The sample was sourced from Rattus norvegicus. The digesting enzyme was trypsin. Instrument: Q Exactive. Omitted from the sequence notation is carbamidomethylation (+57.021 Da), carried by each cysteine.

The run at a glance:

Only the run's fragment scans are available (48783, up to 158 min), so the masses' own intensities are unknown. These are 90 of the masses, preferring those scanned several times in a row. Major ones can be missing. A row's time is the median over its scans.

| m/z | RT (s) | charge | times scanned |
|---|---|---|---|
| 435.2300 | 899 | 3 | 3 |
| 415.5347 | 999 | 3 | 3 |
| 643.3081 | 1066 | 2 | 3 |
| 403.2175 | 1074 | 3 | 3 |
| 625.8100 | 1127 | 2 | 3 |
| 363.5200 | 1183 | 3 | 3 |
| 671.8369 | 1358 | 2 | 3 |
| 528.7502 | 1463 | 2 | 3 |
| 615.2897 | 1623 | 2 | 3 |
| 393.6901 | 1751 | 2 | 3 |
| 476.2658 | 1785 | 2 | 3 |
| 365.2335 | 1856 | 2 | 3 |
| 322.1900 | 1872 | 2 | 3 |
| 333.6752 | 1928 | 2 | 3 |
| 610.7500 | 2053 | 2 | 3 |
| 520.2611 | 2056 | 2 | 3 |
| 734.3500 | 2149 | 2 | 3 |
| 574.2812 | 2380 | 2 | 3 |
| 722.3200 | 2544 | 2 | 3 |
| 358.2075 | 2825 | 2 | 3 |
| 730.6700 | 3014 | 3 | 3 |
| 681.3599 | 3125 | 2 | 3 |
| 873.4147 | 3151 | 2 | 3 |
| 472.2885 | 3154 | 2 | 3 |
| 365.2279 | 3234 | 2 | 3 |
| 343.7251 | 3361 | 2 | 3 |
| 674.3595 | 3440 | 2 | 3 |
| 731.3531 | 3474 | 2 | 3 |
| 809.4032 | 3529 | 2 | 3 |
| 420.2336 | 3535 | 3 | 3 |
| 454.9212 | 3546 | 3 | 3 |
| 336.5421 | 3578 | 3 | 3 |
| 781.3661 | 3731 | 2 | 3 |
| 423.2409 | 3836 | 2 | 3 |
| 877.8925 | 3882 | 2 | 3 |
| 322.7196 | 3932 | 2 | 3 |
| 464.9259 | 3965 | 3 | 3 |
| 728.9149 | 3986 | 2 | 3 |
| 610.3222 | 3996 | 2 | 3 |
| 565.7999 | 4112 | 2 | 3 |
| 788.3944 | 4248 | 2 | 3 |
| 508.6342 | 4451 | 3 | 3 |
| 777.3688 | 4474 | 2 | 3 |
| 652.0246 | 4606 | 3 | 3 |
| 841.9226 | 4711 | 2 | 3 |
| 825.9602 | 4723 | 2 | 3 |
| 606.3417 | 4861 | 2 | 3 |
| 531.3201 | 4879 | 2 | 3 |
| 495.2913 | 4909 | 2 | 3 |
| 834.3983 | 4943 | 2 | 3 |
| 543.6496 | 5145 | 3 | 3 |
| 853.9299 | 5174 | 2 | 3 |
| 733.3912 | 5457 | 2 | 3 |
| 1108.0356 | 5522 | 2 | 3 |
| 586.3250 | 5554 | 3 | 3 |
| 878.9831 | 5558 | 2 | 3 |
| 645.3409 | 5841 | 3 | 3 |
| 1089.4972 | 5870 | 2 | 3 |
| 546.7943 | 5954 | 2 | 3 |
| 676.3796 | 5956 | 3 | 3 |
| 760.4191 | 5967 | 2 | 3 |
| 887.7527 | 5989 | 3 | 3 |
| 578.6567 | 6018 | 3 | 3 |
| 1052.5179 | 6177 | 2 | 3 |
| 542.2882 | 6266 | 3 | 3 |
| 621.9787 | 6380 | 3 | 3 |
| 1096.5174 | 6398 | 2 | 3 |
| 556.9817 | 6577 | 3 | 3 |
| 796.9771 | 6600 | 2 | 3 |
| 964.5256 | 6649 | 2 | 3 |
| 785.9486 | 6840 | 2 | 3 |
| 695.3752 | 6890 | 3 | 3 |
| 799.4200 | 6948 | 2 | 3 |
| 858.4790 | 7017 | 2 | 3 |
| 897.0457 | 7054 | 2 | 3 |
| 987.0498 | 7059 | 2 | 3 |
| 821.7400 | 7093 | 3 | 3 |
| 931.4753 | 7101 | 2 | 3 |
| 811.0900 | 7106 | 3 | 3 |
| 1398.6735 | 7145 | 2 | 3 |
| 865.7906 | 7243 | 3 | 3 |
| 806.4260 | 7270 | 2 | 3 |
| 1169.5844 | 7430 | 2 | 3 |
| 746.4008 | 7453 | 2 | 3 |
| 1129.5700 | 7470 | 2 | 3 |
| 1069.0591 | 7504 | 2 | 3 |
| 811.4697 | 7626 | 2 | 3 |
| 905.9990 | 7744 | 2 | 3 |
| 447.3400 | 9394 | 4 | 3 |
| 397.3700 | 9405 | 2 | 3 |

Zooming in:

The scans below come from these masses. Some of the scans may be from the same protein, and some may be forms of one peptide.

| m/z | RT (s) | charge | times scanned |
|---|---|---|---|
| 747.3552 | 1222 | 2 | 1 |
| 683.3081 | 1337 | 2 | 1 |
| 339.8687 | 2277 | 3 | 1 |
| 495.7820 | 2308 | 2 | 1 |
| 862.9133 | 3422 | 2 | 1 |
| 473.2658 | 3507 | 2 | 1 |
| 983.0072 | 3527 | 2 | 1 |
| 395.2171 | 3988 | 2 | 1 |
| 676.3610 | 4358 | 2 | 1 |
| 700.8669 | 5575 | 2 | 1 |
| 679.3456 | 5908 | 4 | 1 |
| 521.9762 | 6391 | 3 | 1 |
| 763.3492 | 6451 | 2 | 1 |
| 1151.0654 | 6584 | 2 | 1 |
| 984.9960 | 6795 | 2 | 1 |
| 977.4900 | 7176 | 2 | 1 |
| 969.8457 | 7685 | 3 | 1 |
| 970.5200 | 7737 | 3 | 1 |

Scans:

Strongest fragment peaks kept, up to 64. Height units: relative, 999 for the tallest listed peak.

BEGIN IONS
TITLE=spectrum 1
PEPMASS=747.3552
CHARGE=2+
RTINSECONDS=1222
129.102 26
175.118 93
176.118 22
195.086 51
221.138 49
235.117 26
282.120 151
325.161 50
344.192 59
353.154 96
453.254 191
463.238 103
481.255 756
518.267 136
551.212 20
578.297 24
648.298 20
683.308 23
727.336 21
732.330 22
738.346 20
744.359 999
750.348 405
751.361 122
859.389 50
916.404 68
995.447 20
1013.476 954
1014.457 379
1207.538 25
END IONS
Sequence: KASGHPGDPESQQR
Match confidence: 99%
Competing matches: n/a
Explained peaks: y1 = 175.118, int GH = 195.086, int HP = 235.117, int SGH = 282.120, b4 = 344.192, int ASGH = 353.154, a5 = 453.254, b5-H2O = 463.238, b5 = 481.255, y4 = 518.267, b6 = 578.297, y13++ = 683.308, y6-NH3 = 727.336, b8-H2O = 732.330, parent-H2O++ = 738.346, y6 = 744.359, b8 = 750.348, y7 = 859.389, y8 = 916.404, y9-H2O = 995.447, y9 = 1013.476, y11 = 1207.538

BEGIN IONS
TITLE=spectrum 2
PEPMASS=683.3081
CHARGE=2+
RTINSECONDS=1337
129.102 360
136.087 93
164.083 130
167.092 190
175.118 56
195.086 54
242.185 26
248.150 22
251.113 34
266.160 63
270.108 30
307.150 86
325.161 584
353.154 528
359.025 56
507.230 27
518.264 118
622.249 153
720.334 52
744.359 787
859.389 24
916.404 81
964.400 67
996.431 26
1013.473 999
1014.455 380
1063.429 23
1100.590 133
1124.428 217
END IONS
Relative to scan 1, this peptide measures about 128.09 Da lighter. Shared peaks include scan 1's y1, y4, y6, y7, y8 and y9. Shifted by that mass: that scan's b5 to 353.154 (b4 here), b8 to 622.249 (b7 here).
Sequence: ASGHPGDPESQQR
Match confidence: 99%
Competing matches: n/a
Explained peaks: int GH-CO = 167.092, y1 = 175.118, int GH = 195.086, int PGD = 270.108, a4 = 325.161, b4 = 353.154, b6 = 507.230, y4 = 518.264, b7 = 622.249, y6 = 744.359, y7 = 859.389, y8 = 916.404, y9-NH3 = 996.431, y9 = 1013.473, b11 = 1063.429

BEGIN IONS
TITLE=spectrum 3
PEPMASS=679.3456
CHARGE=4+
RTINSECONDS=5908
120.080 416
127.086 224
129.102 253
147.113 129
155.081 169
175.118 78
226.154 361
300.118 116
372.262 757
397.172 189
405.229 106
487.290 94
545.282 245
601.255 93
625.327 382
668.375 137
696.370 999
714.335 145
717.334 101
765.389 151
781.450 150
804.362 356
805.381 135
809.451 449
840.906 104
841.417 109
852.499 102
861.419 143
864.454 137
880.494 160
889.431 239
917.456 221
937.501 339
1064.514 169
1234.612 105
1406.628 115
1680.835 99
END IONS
Sequence: ERIPEALAGPPSDFGLFLSDDDPKK
Match confidence: 99%
Competing matches: n/a
Explained peaks: immonium F = 120.080, int GP-CO = 127.086, y1-H2O = 129.102, y1 = 147.113, int GP = 155.081, int PK = 226.154, int PSD = 300.118, y3 = 372.262, int PPSD = 397.172, b7++ = 405.229, y4 = 487.290, b5 = 625.327, a6 = 668.375, b6 = 696.370, y6 = 717.334, a7 = 781.450, y7 = 804.362, b7 = 809.451, y15++ = 840.906, b8 = 880.494, y16++ = 889.431, y8 = 917.456, b9 = 937.501, y9 = 1064.514, y11 = 1234.612, y15 = 1680.835

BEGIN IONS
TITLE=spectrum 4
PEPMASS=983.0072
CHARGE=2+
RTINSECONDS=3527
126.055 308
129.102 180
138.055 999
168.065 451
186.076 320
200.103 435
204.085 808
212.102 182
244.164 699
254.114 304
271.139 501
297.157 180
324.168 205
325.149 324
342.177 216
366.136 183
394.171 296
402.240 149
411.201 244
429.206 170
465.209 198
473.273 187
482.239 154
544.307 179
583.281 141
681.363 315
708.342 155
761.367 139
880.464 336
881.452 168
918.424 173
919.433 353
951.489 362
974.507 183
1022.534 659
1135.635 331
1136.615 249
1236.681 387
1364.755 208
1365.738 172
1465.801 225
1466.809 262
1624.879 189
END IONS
Sequence: QAAASATQTIAAAQHAASAPK
Match confidence: 99%
Competing matches: n/a
Explained peaks: y1-H2O = 129.102, b2 = 200.103, y2 = 244.164, b3-NH3 = 254.114, b3 = 271.139, b4-H2O = 324.168, b4-NH3 = 325.149, b4 = 342.177, y4 = 402.240, b5-H2O = 411.201, b5 = 429.206, y5 = 473.273, b6-H2O = 482.239, y6 = 544.307, b7-H2O = 583.281, y7 = 681.363, y9 = 880.464, y10 = 951.489, parent-NH3++ = 974.507, y11 = 1022.534, y12 = 1135.635, y13 = 1236.681, y15 = 1465.801, y15 13C = 1466.809

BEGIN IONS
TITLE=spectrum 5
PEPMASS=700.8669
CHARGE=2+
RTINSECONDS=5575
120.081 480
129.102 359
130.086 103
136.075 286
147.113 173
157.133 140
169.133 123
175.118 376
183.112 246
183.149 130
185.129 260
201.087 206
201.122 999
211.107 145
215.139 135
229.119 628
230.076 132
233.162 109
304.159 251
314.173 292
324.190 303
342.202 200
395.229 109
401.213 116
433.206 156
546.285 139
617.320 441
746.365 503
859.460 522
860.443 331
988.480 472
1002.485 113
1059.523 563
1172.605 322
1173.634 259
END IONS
Sequence: EVLAELEALEER
Match confidence: 99%
Competing matches: n/a
Explained peaks: int LA-CO = 157.133, y1 = 175.118, int LA = 185.129, int AE = 201.087, a2 = 201.122, b2-H2O = 211.107, b2 = 229.119, y2 = 304.159, b3-H2O = 324.190, b3 = 342.202, b4-H2O = 395.229, y3 = 433.206, y4 = 546.285, y5 = 617.320, y6 = 746.365, y7 = 859.460, y8 = 988.480, y9 = 1059.523, y10 = 1172.605

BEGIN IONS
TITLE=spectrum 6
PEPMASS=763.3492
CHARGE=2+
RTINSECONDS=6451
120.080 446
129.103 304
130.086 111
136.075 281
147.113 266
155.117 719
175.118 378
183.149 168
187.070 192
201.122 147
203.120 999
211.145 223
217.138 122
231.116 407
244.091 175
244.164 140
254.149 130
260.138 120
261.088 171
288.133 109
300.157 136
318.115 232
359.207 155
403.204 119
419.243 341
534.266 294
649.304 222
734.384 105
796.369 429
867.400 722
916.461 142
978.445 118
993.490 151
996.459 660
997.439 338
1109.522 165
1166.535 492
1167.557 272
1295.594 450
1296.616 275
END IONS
Sequence: VMEGLEAFDDLMR
Match confidence: 99%
Competing matches: n/a
Explained peaks: immonium F = 120.080, y1 = 175.118, int EG = 187.070, a2 = 203.120, b2 = 231.116, int ME = 261.088, int EGL = 300.157, y3 = 419.243, y4 = 534.266, y5 = 649.304, y6 = 796.369, y7 = 867.400, y8-H2O = 978.445, y8 = 996.459, y9 = 1109.522, y10 = 1166.535, y11 = 1295.594

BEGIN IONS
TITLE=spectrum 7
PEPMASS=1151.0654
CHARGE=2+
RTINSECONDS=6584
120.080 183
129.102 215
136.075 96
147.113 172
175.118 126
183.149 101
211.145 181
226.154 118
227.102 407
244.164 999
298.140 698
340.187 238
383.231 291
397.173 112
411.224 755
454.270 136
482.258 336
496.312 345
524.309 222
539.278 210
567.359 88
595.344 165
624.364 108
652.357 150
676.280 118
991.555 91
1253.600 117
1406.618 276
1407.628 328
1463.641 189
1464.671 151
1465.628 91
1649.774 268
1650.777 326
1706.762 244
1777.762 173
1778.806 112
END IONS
Sequence: IPEALAGPPSDFGLFLSDDDPK
Match confidence: 90%
Competing matches: n/a
Explained peaks: immonium F = 120.080, y1-H2O = 129.102, y1 = 147.113, a2 = 183.149, b2 = 211.145, y2-H2O = 226.154, int PE = 227.102, y2 = 244.164, int PEA = 298.140, b3 = 340.187, a4 = 383.231, int PPSD = 397.173, b4 = 411.224, int PEALA = 482.258, a5 = 496.312, b5 = 524.309, int PEALAG = 539.278, b6 = 595.344, b7 = 652.357, y6 = 676.280, y11 = 1253.600, y15 = 1649.774, y15 13C = 1650.777

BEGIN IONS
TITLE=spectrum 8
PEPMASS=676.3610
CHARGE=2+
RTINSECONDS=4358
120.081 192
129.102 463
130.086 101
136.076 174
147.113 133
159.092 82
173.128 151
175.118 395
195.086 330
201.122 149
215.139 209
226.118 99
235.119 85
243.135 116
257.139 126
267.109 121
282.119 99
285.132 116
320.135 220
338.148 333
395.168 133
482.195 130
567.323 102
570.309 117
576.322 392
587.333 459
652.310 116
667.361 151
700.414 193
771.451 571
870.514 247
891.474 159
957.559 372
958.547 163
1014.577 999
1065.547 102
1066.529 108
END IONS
Sequence: AEHGSVALPAIMR
Match confidence: 99%
Competing matches: n/a
Explained peaks: y1 = 175.118, int HG = 195.086, int EH = 267.109, int HGS = 282.119, b3-H2O = 320.135, b3 = 338.148, b4 = 395.168, b5 = 482.195, y11-H2O++ = 567.323, y5-NH3 = 570.309, y11++ = 576.322, y5 = 587.333, b7 = 652.310, parent-H2O++ = 667.361, y6 = 700.414, y7 = 771.451, y8 = 870.514, y9 = 957.559, y10 = 1014.577

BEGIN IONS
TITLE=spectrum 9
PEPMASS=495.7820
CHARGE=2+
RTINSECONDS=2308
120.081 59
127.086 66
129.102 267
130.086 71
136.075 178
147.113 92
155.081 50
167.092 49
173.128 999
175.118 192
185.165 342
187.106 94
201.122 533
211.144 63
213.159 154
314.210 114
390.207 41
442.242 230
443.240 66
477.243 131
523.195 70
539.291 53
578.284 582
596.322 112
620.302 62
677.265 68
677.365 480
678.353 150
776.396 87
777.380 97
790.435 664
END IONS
Sequence: TVIVTSSQR
Match confidence: 99%
Competing matches: n/a
Explained peaks: a2 = 173.128, y1 = 175.118, int VI-CO = 185.165, b2 = 201.122, int VI = 213.159, b3 = 314.210, y3 = 390.207, y4 = 477.243, y5 = 578.284, y6 = 677.365, y7 = 790.435

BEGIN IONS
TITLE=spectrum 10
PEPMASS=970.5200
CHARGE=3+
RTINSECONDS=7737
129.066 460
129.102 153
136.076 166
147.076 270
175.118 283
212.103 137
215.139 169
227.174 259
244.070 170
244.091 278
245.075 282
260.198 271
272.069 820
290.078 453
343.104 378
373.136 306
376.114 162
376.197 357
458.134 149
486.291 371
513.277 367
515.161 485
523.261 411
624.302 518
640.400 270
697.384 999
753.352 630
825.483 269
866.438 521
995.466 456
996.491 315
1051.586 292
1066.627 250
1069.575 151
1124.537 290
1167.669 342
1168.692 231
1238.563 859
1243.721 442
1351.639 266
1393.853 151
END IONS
Sequence: ECAN[Deamidated]GYLELLDHVLLTLQKPNPELK selected as M+1
Match confidence: 65%
Competing matches: ECANGYLELLDHVLLTLQKPNPELK selected as M+2 (25%)
The extra dalton could be deamidation or an isotope peak.
Explained peaks for the leading candidate: y1-H2O = 129.102, immonium Y = 136.076, int AN[Deamidated]G = 244.091, y2 = 260.198, b2-H2O = 272.069, b2 = 290.078, b3-H2O = 343.104, b4-H2O = 458.134, y4 = 486.291, b5-H2O = 515.161, y6 = 697.384, y7 = 825.483, y9 = 1066.627, y10 = 1167.669, y12 = 1393.853

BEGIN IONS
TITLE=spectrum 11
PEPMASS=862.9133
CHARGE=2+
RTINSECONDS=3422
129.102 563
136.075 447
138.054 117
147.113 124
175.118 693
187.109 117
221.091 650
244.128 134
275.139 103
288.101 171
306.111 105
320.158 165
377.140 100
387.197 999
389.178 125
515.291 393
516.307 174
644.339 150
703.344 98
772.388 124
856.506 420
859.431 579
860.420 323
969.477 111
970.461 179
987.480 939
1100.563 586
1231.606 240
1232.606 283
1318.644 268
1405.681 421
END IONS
Sequence: YGVSSMIQSQEKPDR
Match confidence: 99%
Competing matches: n/a
Explained peaks: immonium Y = 136.075, y1 = 175.118, int VS = 187.109, b2 = 221.091, int GVS = 244.128, int SSM-H2O = 288.101, int SSM = 306.111, b3 = 320.158, y3 = 387.197, b4-H2O = 389.178, y4 = 515.291, y5 = 644.339, y12++ = 703.344, y6 = 772.388, y7 = 859.431, y8-H2O = 969.477, y8-NH3 = 970.461, y8 = 987.480, y9 = 1100.563, y10 = 1231.606, y10 13C = 1232.606, y11 = 1318.644, y12 = 1405.681

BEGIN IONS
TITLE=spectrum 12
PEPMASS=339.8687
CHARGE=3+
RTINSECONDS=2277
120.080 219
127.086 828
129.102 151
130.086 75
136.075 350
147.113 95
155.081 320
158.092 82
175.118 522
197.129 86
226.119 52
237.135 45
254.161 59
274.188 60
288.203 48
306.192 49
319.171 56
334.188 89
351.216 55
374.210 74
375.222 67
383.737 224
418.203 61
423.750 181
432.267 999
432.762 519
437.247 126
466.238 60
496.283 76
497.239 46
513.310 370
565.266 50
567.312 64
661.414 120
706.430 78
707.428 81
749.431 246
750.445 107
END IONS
Sequence: no confident match

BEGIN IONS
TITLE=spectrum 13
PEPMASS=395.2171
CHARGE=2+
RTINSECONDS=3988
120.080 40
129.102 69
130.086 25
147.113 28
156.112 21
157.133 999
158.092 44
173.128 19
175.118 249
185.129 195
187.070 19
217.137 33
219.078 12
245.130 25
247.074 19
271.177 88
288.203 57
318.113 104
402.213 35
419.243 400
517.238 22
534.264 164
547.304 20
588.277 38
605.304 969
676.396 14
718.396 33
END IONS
Sequence: AIADMLR
Match confidence: 99%
Competing matches: n/a
Explained peaks: a2 = 157.133, y1-NH3 = 158.092, y1 = 175.118, b2 = 185.129, int AD = 187.070, int ML-CO = 217.137, int DM-CO = 219.078, int ML = 245.130, int DM = 247.074, y2-NH3 = 271.177, y2 = 288.203, int ADM = 318.113, y3-NH3 = 402.213, y3 = 419.243, y4-NH3 = 517.238, y4 = 534.264, y5-NH3 = 588.277, y5 = 605.304, y6 = 718.396

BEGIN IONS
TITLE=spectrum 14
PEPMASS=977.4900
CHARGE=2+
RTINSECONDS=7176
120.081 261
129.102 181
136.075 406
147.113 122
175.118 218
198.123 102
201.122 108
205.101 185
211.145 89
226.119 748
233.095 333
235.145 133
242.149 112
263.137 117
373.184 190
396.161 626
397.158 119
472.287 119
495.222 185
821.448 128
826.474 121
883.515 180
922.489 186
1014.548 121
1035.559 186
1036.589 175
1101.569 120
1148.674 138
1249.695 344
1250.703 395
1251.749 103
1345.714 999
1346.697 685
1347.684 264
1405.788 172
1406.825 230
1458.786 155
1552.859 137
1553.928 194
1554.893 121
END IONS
Sequence: TMYVLPFSMGPLGSPLSR selected as M+1
Match confidence: 90%
Competing matches: n/a
Explained peaks: immonium F = 120.081, immonium Y = 136.075, y1 = 175.118, int LS = 201.122, a2 = 205.101, int LP = 211.145, b2 = 233.095, int YV-CO = 235.145, int YV = 263.137, b3 = 396.161, y4 = 472.287, b4 = 495.222, y8 = 826.474, y9 = 883.515, y10 = 1014.548, y11 = 1101.569, y13 = 1345.714, y14 = 1458.786

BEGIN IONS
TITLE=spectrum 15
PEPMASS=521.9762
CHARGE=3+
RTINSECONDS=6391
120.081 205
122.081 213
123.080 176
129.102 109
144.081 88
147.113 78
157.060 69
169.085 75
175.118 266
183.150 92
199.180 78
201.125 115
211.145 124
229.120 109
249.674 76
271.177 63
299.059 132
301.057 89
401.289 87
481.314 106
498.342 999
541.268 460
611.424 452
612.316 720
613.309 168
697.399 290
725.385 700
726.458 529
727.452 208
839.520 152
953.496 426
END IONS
Sequence: RPTADALLDLPLLR
Match confidence: 99%
Competing matches: n/a
Explained peaks: y1 = 175.118, int LP-CO = 183.150, int LD-CO = 201.125, int LP = 211.145, int LD = 229.120, y4++ = 249.674, y2-NH3 = 271.177, y3 = 401.289, y4-NH3 = 481.314, y4 = 498.342, b5 = 541.268, y5 = 611.424, b6 = 612.316, a7 = 697.399, b7 = 725.385, y6 = 726.458, y7 = 839.520, b9 = 953.496

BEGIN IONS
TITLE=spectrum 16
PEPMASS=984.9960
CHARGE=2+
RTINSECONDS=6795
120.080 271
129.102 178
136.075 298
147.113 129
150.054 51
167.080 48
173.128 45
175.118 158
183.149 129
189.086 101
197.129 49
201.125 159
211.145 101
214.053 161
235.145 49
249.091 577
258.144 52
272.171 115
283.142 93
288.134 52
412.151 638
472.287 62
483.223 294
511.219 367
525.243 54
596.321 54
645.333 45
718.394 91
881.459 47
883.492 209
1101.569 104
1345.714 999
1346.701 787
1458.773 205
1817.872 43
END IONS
Sequence: TM[Oxidation]YVLPFSMGPLGSPLSR
Match confidence: 90%
Competing matches: n/a
Explained peaks: immonium F = 120.080, immonium Y = 136.075, int LS-CO = 173.128, y1 = 175.118, int LP-CO = 183.149, int LS = 201.125, int LP = 211.145, b2 = 249.091, int LGS = 258.144, b3 = 412.151, y4 = 472.287, a4 = 483.223, b4 = 511.219, y9 = 883.492, y11 = 1101.569, y14 = 1458.773

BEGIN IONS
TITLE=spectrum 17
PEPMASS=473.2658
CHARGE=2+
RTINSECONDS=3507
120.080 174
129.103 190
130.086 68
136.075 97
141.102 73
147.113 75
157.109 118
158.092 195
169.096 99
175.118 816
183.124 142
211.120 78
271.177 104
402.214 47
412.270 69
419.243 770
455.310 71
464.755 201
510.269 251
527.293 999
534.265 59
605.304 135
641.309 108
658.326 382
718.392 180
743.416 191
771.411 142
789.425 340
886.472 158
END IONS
Relative to scan 13, the neutral mass is about 156.10 Da heavier. Recurring here: that scan's y1, y3, y4, y5 and y6.
Sequence: RAIADMLR
Match confidence: 99%
Competing matches: n/a
Explained peaks: y1-H2O = 157.109, y1-NH3 = 158.092, y1 = 175.118, b2-NH3 = 211.120, y2-NH3 = 271.177, y3-NH3 = 402.214, b4 = 412.270, y3 = 419.243, parent-NH3++ = 464.755, b5-NH3 = 510.269, b5 = 527.293, y4 = 534.265, y5 = 605.304, b6-NH3 = 641.309, b6 = 658.326, y6 = 718.392, a7 = 743.416, b7 = 771.411, y7 = 789.425

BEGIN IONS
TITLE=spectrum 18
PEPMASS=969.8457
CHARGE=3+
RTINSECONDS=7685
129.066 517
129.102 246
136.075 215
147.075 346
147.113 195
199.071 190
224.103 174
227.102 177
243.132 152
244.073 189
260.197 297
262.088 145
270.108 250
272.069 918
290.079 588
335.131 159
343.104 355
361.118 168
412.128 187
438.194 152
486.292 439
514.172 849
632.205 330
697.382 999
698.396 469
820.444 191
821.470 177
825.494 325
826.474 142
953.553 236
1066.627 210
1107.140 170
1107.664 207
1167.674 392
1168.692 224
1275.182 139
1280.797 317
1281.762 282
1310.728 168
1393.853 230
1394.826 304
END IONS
Sequence: ECANGYLELLDHVLLTLQKPNPELK
Match confidence: 99%
Competing matches: n/a
Explained peaks: y1-H2O = 129.102, immonium Y = 136.075, y1 = 147.113, int PE = 227.102, int LE = 243.132, y2 = 260.197, a2 = 262.088, b2-H2O = 272.069, b2 = 290.079, b3-H2O = 343.104, b3 = 361.118, y4 = 486.292, b5-H2O = 514.172, y6 = 697.382, y7 = 825.494, y8 = 953.553, y9 = 1066.627, y19++ = 1107.140, y10 = 1167.674, y12 = 1393.853

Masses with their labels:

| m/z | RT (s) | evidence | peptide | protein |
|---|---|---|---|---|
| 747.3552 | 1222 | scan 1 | KASGHPGDPESQQR | Tln1 |
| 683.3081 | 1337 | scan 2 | ASGHPGDPESQQR | Tln1 |
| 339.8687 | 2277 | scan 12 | unassigned | - |
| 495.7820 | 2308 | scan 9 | TVIVTSSQR | Pck2 |
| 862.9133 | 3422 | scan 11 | YGVSSMIQSQEKPDR | Dars1 |
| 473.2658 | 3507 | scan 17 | RAIADMLR | Tln1 |
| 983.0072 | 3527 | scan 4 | QAAASATQTIAAAQHAASAPK | Tln1 |
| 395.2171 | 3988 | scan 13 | AIADMLR | Tln1 |
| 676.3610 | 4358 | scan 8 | AEHGSVALPAIMR | Tln1 |
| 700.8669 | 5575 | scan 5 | EVLAELEALEER | Pck2 |
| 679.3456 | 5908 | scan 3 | ERIPEALAGPPSDFGLFLSDDDPKK | Tln1 |
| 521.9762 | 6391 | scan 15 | RPTADALLDLPLLR | Nek9 |
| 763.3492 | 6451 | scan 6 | VMEGLEAFDDLMR | Ptges2 |
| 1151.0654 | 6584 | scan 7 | IPEALAGPPSDFGLFLSDDDPK | Tln1 |
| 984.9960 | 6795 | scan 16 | TM[Oxidation]YVLPFSMGPLGSPLSR | Pck2 |
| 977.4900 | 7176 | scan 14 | TMYVLPFSMGPLGSPLSR selected as M+1 | Pck2 |
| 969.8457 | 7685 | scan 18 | ECANGYLELLDHVLLTLQKPNPELK | Tln1 |
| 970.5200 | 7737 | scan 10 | ECAN[Deamidated]GYLELLDHVLLTLQKPNPELK selected as M+1 (uncertain) | Tln1 |

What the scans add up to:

- Scans 1, 2, 3, 4, 7, 8, 10, 13, 17 and 18: 9 peptides of Talin 1 (Tln1, G3V852). These scans cover residues 34-58, 491-503, 972-992, 1220-1233, 2259-2266 and 2291-2315 of its 2590 residues.
- Scans 5, 9, 14 and 16: 3 peptides of Phosphoenolpyruvate carboxykinase [GTP], mitochondrial (Pck2, F1LQJ7). These scans cover residues 136-144, 183-200 and 652-663 of its 667 residues.